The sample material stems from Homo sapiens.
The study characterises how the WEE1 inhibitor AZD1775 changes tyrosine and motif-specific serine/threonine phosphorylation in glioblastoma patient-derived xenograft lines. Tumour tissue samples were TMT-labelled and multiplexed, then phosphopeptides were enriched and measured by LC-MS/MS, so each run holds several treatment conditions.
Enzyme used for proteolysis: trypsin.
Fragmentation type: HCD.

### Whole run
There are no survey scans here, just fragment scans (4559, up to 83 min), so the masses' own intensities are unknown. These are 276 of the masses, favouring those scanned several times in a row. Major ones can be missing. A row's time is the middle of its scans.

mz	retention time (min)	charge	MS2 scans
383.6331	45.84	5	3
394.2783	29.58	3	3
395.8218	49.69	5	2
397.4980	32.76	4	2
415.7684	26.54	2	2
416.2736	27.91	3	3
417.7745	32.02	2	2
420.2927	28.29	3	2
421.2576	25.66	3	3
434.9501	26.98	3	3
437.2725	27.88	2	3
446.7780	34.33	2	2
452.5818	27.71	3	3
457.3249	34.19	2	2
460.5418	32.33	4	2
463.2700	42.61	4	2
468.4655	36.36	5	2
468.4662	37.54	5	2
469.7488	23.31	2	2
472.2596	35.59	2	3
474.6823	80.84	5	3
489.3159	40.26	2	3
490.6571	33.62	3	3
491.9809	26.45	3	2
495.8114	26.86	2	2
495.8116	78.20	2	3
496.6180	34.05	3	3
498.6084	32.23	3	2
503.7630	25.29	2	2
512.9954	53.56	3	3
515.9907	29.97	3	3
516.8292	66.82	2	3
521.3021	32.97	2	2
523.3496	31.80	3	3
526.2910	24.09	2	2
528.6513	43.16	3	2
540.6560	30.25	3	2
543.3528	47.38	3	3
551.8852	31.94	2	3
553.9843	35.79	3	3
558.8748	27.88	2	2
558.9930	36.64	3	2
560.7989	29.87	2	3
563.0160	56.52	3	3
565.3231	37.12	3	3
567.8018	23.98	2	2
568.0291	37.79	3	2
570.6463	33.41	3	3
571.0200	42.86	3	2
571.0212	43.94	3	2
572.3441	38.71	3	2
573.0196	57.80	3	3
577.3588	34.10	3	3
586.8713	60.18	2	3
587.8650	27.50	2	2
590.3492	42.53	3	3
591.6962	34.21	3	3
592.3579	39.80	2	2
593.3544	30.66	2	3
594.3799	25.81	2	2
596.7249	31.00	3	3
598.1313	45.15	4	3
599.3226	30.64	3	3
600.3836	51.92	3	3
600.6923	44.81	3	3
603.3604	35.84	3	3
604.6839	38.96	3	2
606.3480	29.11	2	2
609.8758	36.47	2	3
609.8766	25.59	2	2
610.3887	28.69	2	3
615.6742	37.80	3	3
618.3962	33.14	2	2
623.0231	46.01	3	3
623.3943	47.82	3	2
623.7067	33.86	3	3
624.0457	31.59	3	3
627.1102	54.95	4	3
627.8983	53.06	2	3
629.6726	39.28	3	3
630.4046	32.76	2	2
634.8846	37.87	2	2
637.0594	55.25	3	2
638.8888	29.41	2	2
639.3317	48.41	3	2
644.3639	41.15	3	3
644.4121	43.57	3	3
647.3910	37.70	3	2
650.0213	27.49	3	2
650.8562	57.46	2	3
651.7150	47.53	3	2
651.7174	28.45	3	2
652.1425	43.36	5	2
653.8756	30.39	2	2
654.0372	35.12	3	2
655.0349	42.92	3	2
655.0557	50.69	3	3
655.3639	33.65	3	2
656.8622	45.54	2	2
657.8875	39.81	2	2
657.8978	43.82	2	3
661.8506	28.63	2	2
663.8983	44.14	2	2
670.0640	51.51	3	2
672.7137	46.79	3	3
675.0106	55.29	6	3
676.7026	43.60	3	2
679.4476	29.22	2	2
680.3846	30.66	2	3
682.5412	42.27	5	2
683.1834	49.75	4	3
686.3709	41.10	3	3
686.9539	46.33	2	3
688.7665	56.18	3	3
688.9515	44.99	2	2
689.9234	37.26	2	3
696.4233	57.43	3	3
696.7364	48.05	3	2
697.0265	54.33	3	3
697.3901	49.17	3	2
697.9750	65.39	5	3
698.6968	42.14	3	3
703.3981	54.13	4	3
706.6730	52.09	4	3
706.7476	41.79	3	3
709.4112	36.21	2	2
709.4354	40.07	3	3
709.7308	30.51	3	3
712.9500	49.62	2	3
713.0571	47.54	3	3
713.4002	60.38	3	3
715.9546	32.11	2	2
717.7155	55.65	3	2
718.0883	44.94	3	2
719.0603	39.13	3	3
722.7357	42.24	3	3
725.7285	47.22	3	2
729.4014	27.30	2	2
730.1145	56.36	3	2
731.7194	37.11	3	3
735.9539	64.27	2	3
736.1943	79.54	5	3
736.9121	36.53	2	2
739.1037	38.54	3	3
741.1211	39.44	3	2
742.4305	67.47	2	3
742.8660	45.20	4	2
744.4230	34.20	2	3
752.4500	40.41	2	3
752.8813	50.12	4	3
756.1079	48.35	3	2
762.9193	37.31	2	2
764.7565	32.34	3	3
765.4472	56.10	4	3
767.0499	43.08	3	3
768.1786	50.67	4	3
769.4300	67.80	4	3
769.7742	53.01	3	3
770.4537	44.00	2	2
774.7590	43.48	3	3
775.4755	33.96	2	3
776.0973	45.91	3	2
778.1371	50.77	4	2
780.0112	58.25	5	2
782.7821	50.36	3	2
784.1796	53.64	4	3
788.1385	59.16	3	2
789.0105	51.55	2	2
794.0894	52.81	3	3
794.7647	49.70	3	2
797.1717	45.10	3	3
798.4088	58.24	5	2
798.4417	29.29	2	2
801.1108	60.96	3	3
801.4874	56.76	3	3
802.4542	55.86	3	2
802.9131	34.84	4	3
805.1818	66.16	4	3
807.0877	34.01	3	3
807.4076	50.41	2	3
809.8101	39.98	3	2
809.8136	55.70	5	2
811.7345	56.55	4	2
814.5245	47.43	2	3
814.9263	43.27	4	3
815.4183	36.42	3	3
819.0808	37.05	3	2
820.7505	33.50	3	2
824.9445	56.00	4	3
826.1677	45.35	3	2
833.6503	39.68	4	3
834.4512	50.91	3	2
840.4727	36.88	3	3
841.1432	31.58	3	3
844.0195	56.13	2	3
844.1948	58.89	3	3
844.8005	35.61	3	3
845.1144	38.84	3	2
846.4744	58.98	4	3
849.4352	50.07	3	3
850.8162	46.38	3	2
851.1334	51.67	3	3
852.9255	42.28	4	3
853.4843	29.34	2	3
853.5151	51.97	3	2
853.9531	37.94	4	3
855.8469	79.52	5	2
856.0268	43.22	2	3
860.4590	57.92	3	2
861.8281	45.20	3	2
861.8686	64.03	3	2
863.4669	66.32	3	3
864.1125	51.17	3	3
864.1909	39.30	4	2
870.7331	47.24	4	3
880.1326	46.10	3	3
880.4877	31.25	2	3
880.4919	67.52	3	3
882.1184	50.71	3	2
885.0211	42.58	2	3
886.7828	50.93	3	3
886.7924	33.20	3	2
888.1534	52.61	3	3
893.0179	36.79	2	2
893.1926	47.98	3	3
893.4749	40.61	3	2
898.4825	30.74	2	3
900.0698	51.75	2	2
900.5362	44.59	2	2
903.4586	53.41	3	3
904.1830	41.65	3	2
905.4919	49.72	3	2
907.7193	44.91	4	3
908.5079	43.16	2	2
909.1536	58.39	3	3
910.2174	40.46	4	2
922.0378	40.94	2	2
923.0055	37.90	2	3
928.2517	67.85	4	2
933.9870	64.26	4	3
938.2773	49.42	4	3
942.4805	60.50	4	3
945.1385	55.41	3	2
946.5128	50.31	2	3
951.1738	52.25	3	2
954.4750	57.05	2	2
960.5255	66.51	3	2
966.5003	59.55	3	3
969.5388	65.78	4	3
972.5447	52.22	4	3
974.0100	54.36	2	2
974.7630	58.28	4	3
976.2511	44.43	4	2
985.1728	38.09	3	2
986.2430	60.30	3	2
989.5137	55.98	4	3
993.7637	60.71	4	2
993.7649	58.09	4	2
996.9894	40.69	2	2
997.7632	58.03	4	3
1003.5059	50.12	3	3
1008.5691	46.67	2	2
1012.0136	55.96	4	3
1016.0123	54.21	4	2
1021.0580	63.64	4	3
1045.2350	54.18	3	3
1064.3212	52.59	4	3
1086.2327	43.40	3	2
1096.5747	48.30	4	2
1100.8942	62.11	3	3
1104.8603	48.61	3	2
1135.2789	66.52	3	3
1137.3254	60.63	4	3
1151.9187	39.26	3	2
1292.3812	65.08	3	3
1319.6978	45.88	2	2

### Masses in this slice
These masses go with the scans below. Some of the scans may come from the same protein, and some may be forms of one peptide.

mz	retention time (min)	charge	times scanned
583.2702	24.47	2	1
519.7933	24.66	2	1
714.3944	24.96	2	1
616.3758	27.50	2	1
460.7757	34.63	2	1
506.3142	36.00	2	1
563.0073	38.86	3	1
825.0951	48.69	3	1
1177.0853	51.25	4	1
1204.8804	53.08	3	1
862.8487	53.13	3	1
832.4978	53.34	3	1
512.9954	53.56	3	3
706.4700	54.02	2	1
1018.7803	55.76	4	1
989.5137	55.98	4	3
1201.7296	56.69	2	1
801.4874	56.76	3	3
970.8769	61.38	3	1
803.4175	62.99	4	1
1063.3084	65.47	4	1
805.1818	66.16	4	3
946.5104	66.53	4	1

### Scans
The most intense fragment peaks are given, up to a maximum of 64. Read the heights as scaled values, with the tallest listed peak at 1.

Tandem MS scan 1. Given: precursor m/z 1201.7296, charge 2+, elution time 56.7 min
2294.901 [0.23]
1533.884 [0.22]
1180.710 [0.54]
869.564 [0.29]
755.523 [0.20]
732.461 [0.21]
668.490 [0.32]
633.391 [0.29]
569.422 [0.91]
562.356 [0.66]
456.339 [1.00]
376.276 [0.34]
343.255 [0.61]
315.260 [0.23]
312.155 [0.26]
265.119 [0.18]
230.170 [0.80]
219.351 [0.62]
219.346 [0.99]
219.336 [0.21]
What each peak is: 376.276 = y1 +K[TMT6plex], 562.356 = y2 +W, 633.391 = y3 +A, 732.461 = y4 +V, 1533.884 = y11, 343.255 = b1 +[TMT6plex]-L, 456.339 = b2 +L, 569.422 = b3 +I, 668.490 = b4 +V, 755.523 = b5 +S, 869.564 = b6 +N, 1180.710 = b9 +PVD, 315.260 = a1, 265.119 = TY internal, 312.155 = PVD internal, 230.170 = cleaved tag
Candidate sequences:
1. [TMT6plex]-LLIVSNPVDILTYVAWK[TMT6plex] (high, 90%)
2. [TMT6plex]-LIIVSNPVDILTYVAWK[TMT6plex] (very low, 10%)
Source protein: L-lactate dehydrogenase A chain (LDHA, P00338) (or a close relative)

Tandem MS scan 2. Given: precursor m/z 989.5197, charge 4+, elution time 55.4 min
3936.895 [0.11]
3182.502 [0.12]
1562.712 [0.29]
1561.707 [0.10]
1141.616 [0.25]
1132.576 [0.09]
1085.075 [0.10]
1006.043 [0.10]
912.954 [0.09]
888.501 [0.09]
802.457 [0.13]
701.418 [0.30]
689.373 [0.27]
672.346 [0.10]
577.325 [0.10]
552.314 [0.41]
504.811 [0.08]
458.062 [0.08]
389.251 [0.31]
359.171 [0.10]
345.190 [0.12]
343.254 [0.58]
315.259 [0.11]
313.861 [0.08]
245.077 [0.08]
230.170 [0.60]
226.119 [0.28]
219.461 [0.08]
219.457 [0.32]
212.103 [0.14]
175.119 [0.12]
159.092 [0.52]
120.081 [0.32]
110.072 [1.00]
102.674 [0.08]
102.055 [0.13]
What each peak is: 175.119 = y1 +R, 389.251 = y3 +LT, 552.314 = y4 +Y, 689.373 = y5 +H, 345.190 = y5(2+), 802.457 = y6 +L, 1561.707 = y13, 343.254 = b1 +[TMT6plex]-I, 701.418 = b4 +PNF, 672.346 = y5-17, 315.259 = a1, 212.103 = PN internal, 226.119 = PQ internal, 245.077 = ED internal, 359.171 = PNF internal, 102.055 = imm. E, 110.072 = imm. H, 120.081 = imm. F, 159.092 = imm. W, 230.170 = cleaved tag
Candidate sequences:
1. [TMT6plex]-IPNFWVTTFVNHPQVSALLGEEDEEALHYLTR (high, 90%)
Source protein: Protein SET (SET, Q01105)

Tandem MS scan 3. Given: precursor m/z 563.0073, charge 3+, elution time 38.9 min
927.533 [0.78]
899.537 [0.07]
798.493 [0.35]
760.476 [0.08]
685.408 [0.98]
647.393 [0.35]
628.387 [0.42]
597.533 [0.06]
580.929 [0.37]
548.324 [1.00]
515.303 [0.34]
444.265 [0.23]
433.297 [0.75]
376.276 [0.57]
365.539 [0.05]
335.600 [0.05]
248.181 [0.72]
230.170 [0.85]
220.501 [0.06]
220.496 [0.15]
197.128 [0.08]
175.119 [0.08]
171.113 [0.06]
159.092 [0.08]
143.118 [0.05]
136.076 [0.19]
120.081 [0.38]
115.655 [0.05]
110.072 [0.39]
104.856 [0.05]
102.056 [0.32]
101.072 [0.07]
What each peak is: 376.276 = y1 +K[TMT6plex], 433.297 = y2 +G, 548.324 = y3 +D, 647.393 = y4 +V, 760.476 = y5 +L, 444.265 = b2 +[TMT6plex]-VD, 515.303 = b3 +A, 628.387 = b4 +I, 685.408 = b5 +G, 798.493 = b6 +L, 927.533 = b7 +E, 899.537 = a7, 143.118 = IG-28 internal, 171.113 = IG internal, 102.056 = imm. E, 230.170 = cleaved tag
Candidate sequences:
1. [TMT6plex]-VDAIGLELVDGK[TMT6plex] (very high, 99%)
Source protein: Laminin subunit alpha-1 (LAMA1, P25391)

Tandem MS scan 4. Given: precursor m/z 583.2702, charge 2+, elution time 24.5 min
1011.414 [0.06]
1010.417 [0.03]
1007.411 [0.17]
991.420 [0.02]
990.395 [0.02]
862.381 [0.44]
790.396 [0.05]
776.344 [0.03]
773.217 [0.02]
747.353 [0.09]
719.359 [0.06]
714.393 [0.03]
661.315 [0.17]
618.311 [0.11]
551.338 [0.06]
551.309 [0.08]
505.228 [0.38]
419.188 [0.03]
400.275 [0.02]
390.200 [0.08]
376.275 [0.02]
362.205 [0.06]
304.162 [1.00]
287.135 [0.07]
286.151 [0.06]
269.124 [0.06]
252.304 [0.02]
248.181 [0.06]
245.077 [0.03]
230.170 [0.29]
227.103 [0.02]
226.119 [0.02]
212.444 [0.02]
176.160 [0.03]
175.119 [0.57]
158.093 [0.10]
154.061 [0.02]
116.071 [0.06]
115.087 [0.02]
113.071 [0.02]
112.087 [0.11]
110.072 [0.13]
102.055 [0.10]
What each peak is: 175.119 = y1 +R, 304.162 = y2 +E, 419.188 = y3 +D, 661.315 = y5 +LE, 776.344 = y6 +D, 390.200 = b1 +[TMT6plex]-C[Carbamidomethyl], 505.228 = b2 +D, 618.311 = b3 +L, 747.353 = b4 +E, 862.381 = b5 +D, 991.420 = b6 +E, 158.093 = y1-17, 286.151 = y2-18, 287.135 = y2-17, 362.205 = a1, 719.359 = a4, 245.077 = ED internal, 102.055 = imm. E, 112.087 = imm. R-17, 230.170 = cleaved tag
Candidate sequences:
1. [TMT6plex]-C[Carbamidomethyl]DLEDER (very high, 99%)
Source protein: Ras-related protein Rap-1b (RAP1B, P61224) (or a close relative)

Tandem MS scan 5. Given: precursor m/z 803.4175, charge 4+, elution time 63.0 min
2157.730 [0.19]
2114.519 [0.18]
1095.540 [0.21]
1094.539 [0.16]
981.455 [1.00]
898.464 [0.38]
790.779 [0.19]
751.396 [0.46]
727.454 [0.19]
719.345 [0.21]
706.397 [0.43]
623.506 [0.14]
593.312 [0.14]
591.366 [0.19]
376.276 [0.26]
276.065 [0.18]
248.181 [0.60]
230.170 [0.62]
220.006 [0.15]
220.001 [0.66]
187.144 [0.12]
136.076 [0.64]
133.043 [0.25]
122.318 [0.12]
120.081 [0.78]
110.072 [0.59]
What each peak is: 376.276 = y1 +K[TMT6plex], 591.366 = y3 +NT, 751.396 = y4 +C[Carbamidomethyl], 898.464 = y5 +F, 593.312 = b3 +[TMT6plex]-FDT, 706.397 = b4 +L, 981.455 = b6 +C[Carbamidomethyl]D, 1094.539 = b7 +L, 276.065 = C[Carbamidomethyl]D internal, 120.081 = imm. F, 133.043 = imm. C(cam), 136.076 = imm. Y, 230.170 = cleaved tag, 1095.540 = b7 13C
Candidate sequences:
1. [TMT6plex]-FDTLC[Carbamidomethyl]DLYDTLTITQAVIFC[Carbamidomethyl]NTK[TMT6plex] (high, 90%)
Source protein: Eukaryotic initiation factor 4A-III (EIF4A3, P38919)

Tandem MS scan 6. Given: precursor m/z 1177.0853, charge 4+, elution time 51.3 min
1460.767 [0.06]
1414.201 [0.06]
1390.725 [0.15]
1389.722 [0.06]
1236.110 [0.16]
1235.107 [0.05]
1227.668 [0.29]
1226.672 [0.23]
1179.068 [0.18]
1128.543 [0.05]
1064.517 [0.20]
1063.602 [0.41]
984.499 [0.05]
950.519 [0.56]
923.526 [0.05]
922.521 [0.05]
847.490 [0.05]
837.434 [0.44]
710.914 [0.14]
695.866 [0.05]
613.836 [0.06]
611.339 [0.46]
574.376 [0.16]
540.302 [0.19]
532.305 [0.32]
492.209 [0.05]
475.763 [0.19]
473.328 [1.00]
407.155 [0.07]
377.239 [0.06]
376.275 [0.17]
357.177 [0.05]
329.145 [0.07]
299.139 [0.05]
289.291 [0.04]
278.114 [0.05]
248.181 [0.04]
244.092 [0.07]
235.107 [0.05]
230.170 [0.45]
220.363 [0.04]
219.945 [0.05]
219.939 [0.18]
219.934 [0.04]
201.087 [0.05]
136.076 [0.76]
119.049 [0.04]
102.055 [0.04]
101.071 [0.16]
What each peak is: -
Candidate sequences: no peptide assigned

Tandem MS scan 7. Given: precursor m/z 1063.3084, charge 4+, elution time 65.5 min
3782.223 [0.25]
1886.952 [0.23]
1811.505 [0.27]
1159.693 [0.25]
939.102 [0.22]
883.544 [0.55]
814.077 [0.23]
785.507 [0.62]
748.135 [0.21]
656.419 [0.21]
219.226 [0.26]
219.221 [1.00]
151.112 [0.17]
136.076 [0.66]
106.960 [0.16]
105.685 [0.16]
What each peak is: 785.507 = y5, 656.419 = b4, 883.544 = b6 +LN, 1159.693 = b8 +YL, 136.076 = imm. Y
Candidate sequences:
1. [TMT6plex]-ALELLNYLAALNDDGDLTELGSMMAEFPLDPQLAK[TMT6plex] (low, 60%)
2. anything else (low, 40%)
Source protein: ATP-dependent RNA helicase DHX15 (DHX15, O43143), if the peptide is right

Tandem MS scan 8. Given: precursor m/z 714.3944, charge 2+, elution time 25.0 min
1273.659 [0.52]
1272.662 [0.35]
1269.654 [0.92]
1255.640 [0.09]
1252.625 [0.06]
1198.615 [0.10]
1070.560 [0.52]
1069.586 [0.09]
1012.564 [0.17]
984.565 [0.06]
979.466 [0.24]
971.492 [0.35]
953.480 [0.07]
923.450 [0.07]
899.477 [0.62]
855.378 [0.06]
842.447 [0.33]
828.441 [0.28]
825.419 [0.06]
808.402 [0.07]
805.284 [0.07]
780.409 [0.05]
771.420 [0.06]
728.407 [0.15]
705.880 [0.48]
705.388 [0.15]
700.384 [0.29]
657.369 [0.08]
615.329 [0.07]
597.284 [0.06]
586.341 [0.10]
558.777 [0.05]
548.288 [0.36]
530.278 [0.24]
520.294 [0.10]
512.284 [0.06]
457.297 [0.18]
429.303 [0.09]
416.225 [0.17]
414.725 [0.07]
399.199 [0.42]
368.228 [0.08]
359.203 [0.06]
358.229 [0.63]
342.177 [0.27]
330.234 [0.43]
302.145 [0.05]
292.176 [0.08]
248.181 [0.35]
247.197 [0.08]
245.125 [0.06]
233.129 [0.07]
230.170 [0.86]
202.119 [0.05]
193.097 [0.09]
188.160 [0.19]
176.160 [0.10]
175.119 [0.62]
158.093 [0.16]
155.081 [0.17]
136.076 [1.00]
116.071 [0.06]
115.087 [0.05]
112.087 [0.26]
What each peak is: 175.119 = y1 +R, 359.203 = y3 +PS, 416.225 = y4 +G, 657.369 = y7 +GAI, 728.407 = y8 +A, 842.447 = y9 +N, 971.492 = y10 +E, 1070.560 = y11 +V, 358.229 = b1 +[TMT6plex]-Q, 457.297 = b2 +V, 586.341 = b3 +E, 700.384 = b4 +N, 771.420 = b5 +A, 828.441 = b6 +G, 899.477 = b7 +A, 1012.564 = b8 +I, 1069.586 = b9 +G, 158.093 = y1-17, 245.125 = y2-17, 342.177 = y3-17, 399.199 = y4-17, 512.284 = y5-17, 825.419 = y9-17, 953.480 = y10-18, 330.234 = a1, 429.303 = a2, 984.565 = a8, 705.388 = precursor-18(2+), 705.880 = precursor-17(2+), 155.081 = GP internal, 112.087 = imm. R-17, 230.170 = cleaved tag
Candidate sequences:
1. [TMT6plex]-QVENAGAIGPSR (very high, 99%)
Source protein: Septin-9 (SEPTIN9, Q9UHD8)

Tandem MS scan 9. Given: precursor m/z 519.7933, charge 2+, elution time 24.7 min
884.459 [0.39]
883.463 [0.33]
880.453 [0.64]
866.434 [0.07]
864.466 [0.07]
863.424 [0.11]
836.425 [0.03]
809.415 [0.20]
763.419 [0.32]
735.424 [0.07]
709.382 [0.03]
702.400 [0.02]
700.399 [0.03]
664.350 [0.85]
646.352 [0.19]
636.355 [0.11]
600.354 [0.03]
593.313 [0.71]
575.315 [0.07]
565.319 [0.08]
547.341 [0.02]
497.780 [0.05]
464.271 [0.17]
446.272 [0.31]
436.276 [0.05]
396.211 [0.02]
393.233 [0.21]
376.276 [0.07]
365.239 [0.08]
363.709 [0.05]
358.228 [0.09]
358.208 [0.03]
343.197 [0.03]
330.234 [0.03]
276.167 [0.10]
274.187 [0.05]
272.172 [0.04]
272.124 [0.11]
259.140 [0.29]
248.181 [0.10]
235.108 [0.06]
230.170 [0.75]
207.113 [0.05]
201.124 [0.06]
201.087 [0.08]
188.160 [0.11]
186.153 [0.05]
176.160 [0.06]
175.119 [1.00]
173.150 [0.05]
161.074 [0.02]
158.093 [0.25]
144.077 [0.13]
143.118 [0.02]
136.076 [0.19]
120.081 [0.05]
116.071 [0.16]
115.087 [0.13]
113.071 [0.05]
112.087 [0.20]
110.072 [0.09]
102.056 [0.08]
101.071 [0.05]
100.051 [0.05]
What each peak is: 175.119 = y1 +R, 276.167 = y2 +T, 446.272 = y4 +AV, 575.315 = y5 +E, 646.352 = y6 +A, 393.233 = b1 +[TMT6plex]-Y, 464.271 = b2 +A, 593.313 = b3 +E, 664.350 = b4 +A, 763.419 = b5 +V, 864.466 = b6 +T, 158.093 = y1-17, 259.140 = y2-17, 358.208 = y3-17, 365.239 = a1, 436.276 = a2, 565.319 = a3, 636.355 = a4, 735.424 = a5, 201.087 = AE internal, 201.124 = VT internal, 272.124 = AEA internal, 102.056 = imm. E, 112.087 = imm. R-17, 136.076 = imm. Y, 230.170 = cleaved tag
Candidate sequences:
1. [TMT6plex]-YAEAVTR (very high, 99%)
Source protein: Phosphoglycerate kinase 1 (PGK1, P00558)

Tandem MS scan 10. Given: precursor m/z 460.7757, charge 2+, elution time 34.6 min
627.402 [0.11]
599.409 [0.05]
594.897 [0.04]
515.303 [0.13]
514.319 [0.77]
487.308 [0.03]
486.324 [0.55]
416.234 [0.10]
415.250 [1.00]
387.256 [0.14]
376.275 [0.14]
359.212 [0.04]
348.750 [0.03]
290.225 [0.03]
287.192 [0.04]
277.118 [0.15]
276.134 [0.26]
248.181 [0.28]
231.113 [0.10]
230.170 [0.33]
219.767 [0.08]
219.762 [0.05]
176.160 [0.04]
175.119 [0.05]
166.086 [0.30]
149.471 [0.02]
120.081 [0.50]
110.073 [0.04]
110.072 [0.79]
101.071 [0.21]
What each peak is: -
Candidate sequences: no peptide assigned

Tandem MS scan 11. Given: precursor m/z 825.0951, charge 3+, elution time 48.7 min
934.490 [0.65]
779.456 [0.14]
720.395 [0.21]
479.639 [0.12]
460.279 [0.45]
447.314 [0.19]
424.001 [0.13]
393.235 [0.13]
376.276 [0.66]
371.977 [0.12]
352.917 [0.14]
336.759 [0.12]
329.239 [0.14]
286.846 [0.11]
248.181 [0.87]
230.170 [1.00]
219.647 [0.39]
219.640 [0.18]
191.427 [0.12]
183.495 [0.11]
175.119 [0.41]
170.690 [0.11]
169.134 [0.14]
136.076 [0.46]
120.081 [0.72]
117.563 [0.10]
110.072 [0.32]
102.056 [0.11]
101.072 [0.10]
What each peak is: 175.119 = y1 +R, 329.239 = b1 +[TMT6plex]-V, 460.279 = b2 +M, 720.395 = b4 +PY, 934.490 = b6 +VD, 102.056 = imm. E, 120.081 = imm. F, 136.076 = imm. Y, 230.170 = cleaved tag
Candidate sequences:
1. [TMT6plex]-VMPYVDILFGNETEAATFAR (high, 85%)
2. anything else (very low, 15%)
Source protein: Adenosine kinase (ADK, P55263)

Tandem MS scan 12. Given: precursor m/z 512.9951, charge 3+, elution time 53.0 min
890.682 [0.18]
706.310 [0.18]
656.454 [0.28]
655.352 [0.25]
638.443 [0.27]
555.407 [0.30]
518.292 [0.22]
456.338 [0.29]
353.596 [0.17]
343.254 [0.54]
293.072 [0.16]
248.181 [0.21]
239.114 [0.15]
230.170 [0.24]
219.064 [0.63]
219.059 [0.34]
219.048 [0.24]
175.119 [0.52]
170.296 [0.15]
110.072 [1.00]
What each peak is: 175.119 = y1 +R, 518.292 = y4 +TLE, 655.352 = y5 +H, 343.254 = b1 +[TMT6plex]-I, 456.338 = b2 +L, 555.407 = b3 +V, 656.454 = b4 +T, 638.443 = b4-18, 239.114 = HT internal, 110.072 = imm. H, 230.170 = cleaved tag
Candidate sequences:
1. [TMT6plex]-ILVTLLHTLER (very high, 99%)
Source protein: Acetyl-CoA acetyltransferase, cytosolic (ACAT2, Q9BWD1)

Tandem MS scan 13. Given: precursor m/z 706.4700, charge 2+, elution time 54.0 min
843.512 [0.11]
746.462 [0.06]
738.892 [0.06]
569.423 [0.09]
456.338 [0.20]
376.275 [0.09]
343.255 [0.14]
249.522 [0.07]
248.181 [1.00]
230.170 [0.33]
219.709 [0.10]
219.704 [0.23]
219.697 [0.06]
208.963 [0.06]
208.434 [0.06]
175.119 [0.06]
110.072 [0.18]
What each peak is: -
Candidate sequences: none found

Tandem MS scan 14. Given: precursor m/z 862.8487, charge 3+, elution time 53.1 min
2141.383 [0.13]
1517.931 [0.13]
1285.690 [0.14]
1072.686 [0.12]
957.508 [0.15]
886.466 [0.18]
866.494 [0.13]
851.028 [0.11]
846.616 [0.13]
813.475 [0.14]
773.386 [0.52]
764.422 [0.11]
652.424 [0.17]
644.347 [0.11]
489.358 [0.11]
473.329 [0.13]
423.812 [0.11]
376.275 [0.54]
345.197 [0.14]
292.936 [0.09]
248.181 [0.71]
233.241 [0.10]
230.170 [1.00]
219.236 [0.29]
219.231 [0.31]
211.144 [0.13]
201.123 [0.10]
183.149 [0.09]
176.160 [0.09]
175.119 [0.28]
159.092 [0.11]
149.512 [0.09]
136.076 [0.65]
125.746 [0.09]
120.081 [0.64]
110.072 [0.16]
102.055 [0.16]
What each peak is: 376.275 = y1 +K[TMT6plex], 489.358 = y2 +L, 846.616 = y3 +K[TMT6plex], 423.812 = y3(2+), 851.028 = y11(2+), 345.197 = b1 +[TMT6plex]-D, 644.347 = b4 +LAD, 773.386 = b5 +E, 886.466 = b6 +L, 957.508 = b7 +A, 102.055 = imm. E, 230.170 = cleaved tag
Candidate sequences:
1. [TMT6plex]-DLADELALVDVIEDK[TMT6plex]LK[TMT6plex] (very high, 99%)
Source protein: L-lactate dehydrogenase A chain (LDHA, P00338)

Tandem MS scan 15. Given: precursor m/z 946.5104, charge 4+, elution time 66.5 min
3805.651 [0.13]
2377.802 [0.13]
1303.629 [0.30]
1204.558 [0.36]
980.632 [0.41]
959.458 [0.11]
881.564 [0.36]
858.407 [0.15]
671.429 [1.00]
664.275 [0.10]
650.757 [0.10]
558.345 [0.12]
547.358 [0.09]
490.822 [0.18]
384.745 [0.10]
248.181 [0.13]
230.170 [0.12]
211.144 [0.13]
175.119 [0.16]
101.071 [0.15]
What each peak is: 175.119 = y1 +R, 858.407 = y7, 959.458 = y8 +T, 1204.558 = y11 +GST, 1303.629 = y12 +V, 558.345 = b3 +[TMT6plex]-IQS, 671.429 = b4 +I, 881.564 = b6 +PL, 980.632 = b7 +V, 211.144 = IP internal, 101.071 = imm. Q, 230.170 = cleaved tag
Candidate sequences:
1. [TMT6plex]-IQSIPLVIGQFLEAVDQNTAIVGSTTGSNYYVR (high, 90%)
Source protein: 26S proteasome regulatory subunit 6B (PSMC4, P43686)

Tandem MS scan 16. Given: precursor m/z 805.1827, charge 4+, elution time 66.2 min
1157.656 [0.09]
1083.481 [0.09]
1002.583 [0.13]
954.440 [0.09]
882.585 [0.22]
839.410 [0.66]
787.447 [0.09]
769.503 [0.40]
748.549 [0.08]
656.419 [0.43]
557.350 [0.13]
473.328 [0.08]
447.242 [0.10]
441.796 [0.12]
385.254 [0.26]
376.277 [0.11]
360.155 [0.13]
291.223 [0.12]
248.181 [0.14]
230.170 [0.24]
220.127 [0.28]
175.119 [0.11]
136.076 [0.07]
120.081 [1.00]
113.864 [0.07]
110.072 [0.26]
What each peak is: 175.119 = y1 +R, 839.410 = y7, 954.440 = y8 +D, 1083.481 = y9 +E, 557.350 = b3 +[TMT6plex]-DLV, 656.419 = b4 +V, 769.503 = b5 +L, 882.585 = b6 +L, 110.072 = imm. H, 120.081 = imm. F, 230.170 = cleaved tag
Candidate sequences:
1. [TMT6plex]-DLVVLLFETALLSSGFSLEDPQTHSNR (high, 90%)
Source protein: Heat shock protein HSP 90-beta (HSP90AB1, P08238)

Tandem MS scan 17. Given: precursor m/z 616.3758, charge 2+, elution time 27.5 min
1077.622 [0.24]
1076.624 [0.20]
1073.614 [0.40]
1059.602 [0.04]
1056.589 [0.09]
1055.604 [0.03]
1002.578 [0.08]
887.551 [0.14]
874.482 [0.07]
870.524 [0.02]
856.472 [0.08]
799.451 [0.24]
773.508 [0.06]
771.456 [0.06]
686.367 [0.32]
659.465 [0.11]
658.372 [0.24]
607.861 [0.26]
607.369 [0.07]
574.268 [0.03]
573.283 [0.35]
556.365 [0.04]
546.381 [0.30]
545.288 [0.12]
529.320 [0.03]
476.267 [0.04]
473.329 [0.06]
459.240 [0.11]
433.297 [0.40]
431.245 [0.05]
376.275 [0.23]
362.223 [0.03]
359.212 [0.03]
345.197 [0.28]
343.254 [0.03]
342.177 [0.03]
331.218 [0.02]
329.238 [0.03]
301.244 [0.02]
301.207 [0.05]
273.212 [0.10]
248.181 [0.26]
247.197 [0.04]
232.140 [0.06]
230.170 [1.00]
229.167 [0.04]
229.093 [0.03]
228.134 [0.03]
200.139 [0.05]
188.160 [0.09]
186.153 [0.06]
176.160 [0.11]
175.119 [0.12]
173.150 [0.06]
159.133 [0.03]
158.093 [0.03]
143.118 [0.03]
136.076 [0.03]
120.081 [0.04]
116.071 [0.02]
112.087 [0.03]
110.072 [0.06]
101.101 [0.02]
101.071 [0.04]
What each peak is: 376.275 = y1 +K[TMT6plex], 433.297 = y2 +G, 546.381 = y3 +L, 659.465 = y4 +L, 773.508 = y5 +N, 887.551 = y6 +N, 345.197 = b1 +[TMT6plex]-D, 459.240 = b2 +N, 573.283 = b3 +N, 686.367 = b4 +L, 799.451 = b5 +L, 856.472 = b6 +G, 870.524 = y6-17, 431.245 = a2, 545.288 = a3, 658.372 = a4, 771.456 = a5, 607.369 = precursor-18(2+), 607.861 = precursor-17(2+), 200.139 = NL-28 internal, 228.134 = NL internal, 229.093 = NN internal, 342.177 = NNL internal, 230.170 = cleaved tag
Candidate sequences:
1. [TMT6plex]-DNNLLGK[TMT6plex] (very high, 99%)
Source protein: Heat shock cognate 71 kDa protein (HSPA8, P11142) (or a close relative)

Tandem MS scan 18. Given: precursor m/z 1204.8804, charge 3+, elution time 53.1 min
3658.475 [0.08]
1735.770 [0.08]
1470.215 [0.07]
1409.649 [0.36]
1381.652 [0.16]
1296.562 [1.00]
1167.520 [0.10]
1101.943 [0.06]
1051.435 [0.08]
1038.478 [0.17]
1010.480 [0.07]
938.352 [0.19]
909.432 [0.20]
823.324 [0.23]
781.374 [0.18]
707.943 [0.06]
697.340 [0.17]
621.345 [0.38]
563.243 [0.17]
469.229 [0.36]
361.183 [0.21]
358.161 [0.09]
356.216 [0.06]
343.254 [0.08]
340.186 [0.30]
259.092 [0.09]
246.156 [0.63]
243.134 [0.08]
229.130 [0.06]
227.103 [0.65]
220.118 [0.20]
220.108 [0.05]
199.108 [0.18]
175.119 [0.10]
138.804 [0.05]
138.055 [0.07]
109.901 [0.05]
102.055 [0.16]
What each peak is: 175.119 = y1 +R, 246.156 = y2 +A, 361.183 = y3 +D, 563.243 = y5 +SD, 823.324 = y7 +ME, 938.352 = y8 +D, 1051.435 = y9 +L, 1735.770 = y15, 343.254 = b1 +[TMT6plex]-L, 621.345 = b3 +YD, 781.374 = b4 +C[Carbamidomethyl], 909.432 = b5 +Q, 1038.478 = b6 +E, 1167.520 = b7 +E, 1296.562 = b8 +E, 1409.649 = b9 +I, 229.130 = y2-17, 1010.480 = a6, 1381.652 = a9, 199.108 = PE-28 internal, 227.103 = PE internal, 243.134 = EI internal, 259.092 = EE internal, 340.186 = EIP internal, 356.216 = LEI internal, 358.161 = EID internal, 469.229 = EEIP internal, 697.340 = PELEID internal, 102.055 = imm. E
Candidate sequences:
1. [TMT6plex]-LYDC[Carbamidomethyl]QEEEIPELEIDVDELLDMESDDAR (very high, 99%)
Source protein: Protein phosphatase 1 regulatory subunit 14B (PPP1R14B, Q96C90)

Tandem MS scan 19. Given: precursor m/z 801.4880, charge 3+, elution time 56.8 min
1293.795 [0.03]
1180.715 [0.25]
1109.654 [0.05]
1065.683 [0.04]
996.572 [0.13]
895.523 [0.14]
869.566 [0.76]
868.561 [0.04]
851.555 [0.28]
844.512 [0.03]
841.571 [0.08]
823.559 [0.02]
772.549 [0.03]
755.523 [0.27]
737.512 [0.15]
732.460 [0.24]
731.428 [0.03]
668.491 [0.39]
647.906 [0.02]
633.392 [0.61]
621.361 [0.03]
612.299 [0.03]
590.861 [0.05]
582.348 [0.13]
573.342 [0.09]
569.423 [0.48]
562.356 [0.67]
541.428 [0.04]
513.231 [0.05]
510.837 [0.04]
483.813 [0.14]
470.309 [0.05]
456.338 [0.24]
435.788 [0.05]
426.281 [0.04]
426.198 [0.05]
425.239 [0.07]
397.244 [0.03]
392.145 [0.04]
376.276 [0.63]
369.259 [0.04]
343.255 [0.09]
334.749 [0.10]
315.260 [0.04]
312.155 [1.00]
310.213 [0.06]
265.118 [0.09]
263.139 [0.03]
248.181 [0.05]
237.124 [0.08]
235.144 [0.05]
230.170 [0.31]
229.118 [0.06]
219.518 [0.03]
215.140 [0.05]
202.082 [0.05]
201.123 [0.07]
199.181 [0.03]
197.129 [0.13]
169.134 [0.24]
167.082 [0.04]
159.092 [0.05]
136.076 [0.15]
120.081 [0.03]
The same neutral mass as scan 1, in a different charge state and at about the same time. Shared peaks include scan 1's b4, b5, b6, b9, y1, y2, y3 and y4.
What each peak is: 376.276 = y1 +K[TMT6plex], 562.356 = y2 +W, 633.392 = y3 +A, 732.460 = y4 +V, 895.523 = y5 +Y, 996.572 = y6 +T, 1109.654 = y7 +L, 343.255 = b1 +[TMT6plex]-L, 456.338 = b2 +L, 569.423 = b3 +I, 668.491 = b4 +V, 755.523 = b5 +S, 869.566 = b6 +N, 1065.683 = b8 +PV, 1180.715 = b9 +D, 1293.795 = b10 +I, 737.512 = b5-18, 851.555 = b6-18, 315.260 = a1, 541.428 = a3, 841.571 = a6, 169.134 = PV-28 internal, 197.129 = PV internal, 201.123 = DI-28 internal, 202.082 = SN internal, 215.140 = LT internal, 229.118 = DI internal, 235.144 = YV-28 internal, 237.124 = TY-28 internal, 263.139 = YV internal, 265.118 = TY internal, 312.155 = PVD internal, 425.239 = PVDI internal, 426.198 = NPVD internal, 136.076 = imm. Y, 159.092 = imm. W, 230.170 = cleaved tag
Candidate sequences:
1. [TMT6plex]-LLIVSNPVDILTYVAWK[TMT6plex] (high, 90%)
2. [TMT6plex]-LIIVSNPVDILTYVAWK[TMT6plex] (very low, 10%)
Source protein: L-lactate dehydrogenase A chain (LDHA, P00338) (or a close relative)

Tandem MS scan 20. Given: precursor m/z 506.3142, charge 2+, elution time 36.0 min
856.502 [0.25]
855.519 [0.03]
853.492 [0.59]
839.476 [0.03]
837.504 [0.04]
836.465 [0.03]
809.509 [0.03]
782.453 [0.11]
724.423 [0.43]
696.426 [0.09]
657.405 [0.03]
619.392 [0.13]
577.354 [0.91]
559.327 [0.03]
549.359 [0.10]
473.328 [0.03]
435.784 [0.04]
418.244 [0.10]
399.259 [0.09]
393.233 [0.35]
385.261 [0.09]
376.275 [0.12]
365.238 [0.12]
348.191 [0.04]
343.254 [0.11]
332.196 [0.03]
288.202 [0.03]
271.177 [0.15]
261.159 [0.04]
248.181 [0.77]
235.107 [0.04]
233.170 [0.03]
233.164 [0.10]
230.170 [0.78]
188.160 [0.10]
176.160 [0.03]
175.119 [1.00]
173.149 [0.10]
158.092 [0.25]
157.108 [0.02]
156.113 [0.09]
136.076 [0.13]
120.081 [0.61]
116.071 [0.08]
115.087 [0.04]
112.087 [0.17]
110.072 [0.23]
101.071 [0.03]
What each peak is: -
Candidate sequences: not identified

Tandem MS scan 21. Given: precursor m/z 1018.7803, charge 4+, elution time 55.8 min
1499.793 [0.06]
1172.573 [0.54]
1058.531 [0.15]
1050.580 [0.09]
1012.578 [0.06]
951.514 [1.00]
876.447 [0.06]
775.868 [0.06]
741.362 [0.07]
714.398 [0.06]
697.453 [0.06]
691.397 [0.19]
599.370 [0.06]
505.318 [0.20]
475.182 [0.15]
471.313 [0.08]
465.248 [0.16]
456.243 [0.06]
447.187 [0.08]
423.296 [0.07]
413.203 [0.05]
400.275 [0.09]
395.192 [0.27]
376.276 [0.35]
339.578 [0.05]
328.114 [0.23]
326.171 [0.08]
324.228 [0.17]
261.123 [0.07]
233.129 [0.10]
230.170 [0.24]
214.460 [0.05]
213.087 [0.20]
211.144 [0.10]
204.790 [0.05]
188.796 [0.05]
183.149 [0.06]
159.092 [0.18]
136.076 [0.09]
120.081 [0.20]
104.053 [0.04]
What each peak is: 376.276 = y1 +K[TMT6plex], 505.318 = y2 +E, 691.397 = y3 +W, 951.514 = y5 +PY, 1050.580 = y6 +V, 400.275 = b2 +[TMT6plex]-AV, 471.313 = b3 +A, 599.370 = b4 +Q, 714.398 = b5 +D, 1058.531 = b8 +NTE, 1172.573 = b9 +N, 183.149 = PL-28 internal, 211.144 = PL internal, 213.087 = PD internal, 233.129 = PY-28 internal, 261.123 = PY internal, 324.228 = PLL internal, 326.171 = PDL internal, 328.114 = DPD internal, 413.203 = PDLS internal, 423.296 = PLLV internal, 475.182 = PDDF internal, 120.081 = imm. F, 136.076 = imm. Y, 159.092 = imm. W, 230.170 = cleaved tag
Candidate sequences:
1. [TMT6plex]-AVAQDNTENPDLSIIWIDPDDFPLLVPYWEK[TMT6plex] (high, 90%)
Source protein: Calsequestrin-1 (CASQ1, P31415)

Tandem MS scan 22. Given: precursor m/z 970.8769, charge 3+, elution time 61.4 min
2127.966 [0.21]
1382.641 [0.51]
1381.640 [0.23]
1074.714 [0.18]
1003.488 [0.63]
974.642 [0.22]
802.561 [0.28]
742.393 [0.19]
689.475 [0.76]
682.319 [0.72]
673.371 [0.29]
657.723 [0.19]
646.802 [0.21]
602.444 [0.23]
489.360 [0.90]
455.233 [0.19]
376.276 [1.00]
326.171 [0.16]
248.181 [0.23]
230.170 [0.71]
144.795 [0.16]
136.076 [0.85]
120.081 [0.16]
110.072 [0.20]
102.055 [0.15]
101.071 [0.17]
What each peak is: 376.276 = y1 +K[TMT6plex], 489.360 = y2 +I, 602.444 = y3 +L, 689.475 = y4 +S, 802.561 = y5 +I, 974.642 = y7 +TA, 673.371 = b5, 1003.488 = b9, 1381.640 = b13, 742.393 = b6-18, 102.055 = imm. E, 136.076 = imm. Y, 230.170 = cleaved tag
Candidate sequences:
1. [TMT6plex]-AVSDASAGDYGSAIETLVTAISLIK[TMT6plex] (high, 90%)
Source protein: Cleavage and polyadenylation specificity factor subunit 6 (CPSF6, Q16630)

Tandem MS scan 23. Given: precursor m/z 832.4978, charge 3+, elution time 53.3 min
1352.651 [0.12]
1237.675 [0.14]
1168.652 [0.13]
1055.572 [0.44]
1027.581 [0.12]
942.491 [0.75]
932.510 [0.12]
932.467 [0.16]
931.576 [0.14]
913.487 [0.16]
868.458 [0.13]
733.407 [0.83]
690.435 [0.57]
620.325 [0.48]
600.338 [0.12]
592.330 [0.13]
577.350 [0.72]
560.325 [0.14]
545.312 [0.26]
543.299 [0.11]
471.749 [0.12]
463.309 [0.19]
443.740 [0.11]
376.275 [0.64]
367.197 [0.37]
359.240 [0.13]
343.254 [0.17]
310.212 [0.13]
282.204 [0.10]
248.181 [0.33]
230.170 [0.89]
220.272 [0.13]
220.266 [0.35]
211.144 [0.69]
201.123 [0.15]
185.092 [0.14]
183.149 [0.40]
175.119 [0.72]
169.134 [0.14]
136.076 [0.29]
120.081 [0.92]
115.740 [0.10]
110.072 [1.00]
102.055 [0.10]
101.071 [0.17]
What each peak is: 376.275 = y1 +K[TMT6plex], 463.309 = y2 +S, 577.350 = y3 +N, 690.435 = y4 +L, 931.576 = y6 +QL, 343.254 = b1 +[TMT6plex]-I, 600.338 = b3 +PC[Carbamidomethyl], 942.491 = b7, 1055.572 = b8 +L, 1168.652 = b9 +I, 560.325 = y3-17, 1237.675 = b10-18, 1027.581 = a8, 310.212 = PLV internal, 101.071 = imm. Q, 230.170 = cleaved tag
Candidate sequences:
1. [TMT6plex]-IPC[Carbamidomethyl]VDAGLISPLVQLLNSK[TMT6plex] (very high, 99%)
Source protein: Rap1 GTPase-GDP dissociation stimulator 1 (RAP1GDS1, P52306)
Probable co-eluting peptide: [TMT6plex]-ENFIPTIVNFSAEEISDAIR, charge 3, m/z 832.11; its peaks: 175.119 = y1, 359.240 = y3, 620.325 = b3, 733.407 = b4, 932.467 = y8

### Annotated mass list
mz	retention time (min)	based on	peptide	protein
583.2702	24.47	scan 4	[TMT6plex]-C[Carbamidomethyl]DLEDER	RAP1B (or a close relative)
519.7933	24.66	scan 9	[TMT6plex]-YAEAVTR	PGK1
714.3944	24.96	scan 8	[TMT6plex]-QVENAGAIGPSR	SEPTIN9
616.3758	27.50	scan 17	[TMT6plex]-DNNLLGK[TMT6plex]	HSPA8 (or a close relative)
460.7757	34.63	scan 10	no label	-
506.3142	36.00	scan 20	no label	-
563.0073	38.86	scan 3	[TMT6plex]-VDAIGLELVDGK[TMT6plex]	LAMA1
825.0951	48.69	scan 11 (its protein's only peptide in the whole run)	[TMT6plex]-VMPYVDILFGNETEAATFAR	ADK (rests on one peptide)
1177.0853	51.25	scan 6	no label	-
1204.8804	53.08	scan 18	[TMT6plex]-LYDC[Carbamidomethyl]QEEEIPELEIDVDELLDMESDDAR	PPP1R14B
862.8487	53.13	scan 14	[TMT6plex]-DLADELALVDVIEDK[TMT6plex]LK[TMT6plex]	LDHA
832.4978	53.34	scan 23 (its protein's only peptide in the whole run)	[TMT6plex]-IPC[Carbamidomethyl]VDAGLISPLVQLLNSK[TMT6plex]	RAP1GDS1 (rests on one peptide)
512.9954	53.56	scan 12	[TMT6plex]-ILVTLLHTLER	ACAT2
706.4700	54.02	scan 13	no label	-
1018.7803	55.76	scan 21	[TMT6plex]-AVAQDNTENPDLSIIWIDPDDFPLLVPYWEK[TMT6plex]	CASQ1
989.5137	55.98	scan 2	[TMT6plex]-IPNFWVTTFVNHPQVSALLGEEDEEALHYLTR	SET
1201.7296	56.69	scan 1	[TMT6plex]-LLIVSNPVDILTYVAWK[TMT6plex]	LDHA (or a close relative)
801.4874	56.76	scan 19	[TMT6plex]-LLIVSNPVDILTYVAWK[TMT6plex]	LDHA (or a close relative)
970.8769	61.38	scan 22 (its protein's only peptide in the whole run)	[TMT6plex]-AVSDASAGDYGSAIETLVTAISLIK[TMT6plex]	CPSF6 (rests on one peptide)
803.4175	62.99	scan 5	[TMT6plex]-FDTLC[Carbamidomethyl]DLYDTLTITQAVIFC[Carbamidomethyl]NTK[TMT6plex]	EIF4A3
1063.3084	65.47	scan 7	[TMT6plex]-ALELLNYLAALNDDGDLTELGSMMAEFPLDPQLAK[TMT6plex] (uncertain)	DHX15, if the peptide is right
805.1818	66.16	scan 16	[TMT6plex]-DLVVLLFETALLSSGFSLEDPQTHSNR	HSP90AB1
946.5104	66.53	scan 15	[TMT6plex]-IQSIPLVIGQFLEAVDQNTAIVGSTTGSNYYVR	PSMC4

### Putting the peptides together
- Scans 1, 14 and 19: 2 peptides of L-lactate dehydrogenase A chain (LDHA, P00338). These scans cover residues 43-59 and 133-149 of its 332 residues. 1 of the peptides could also come from a close relative.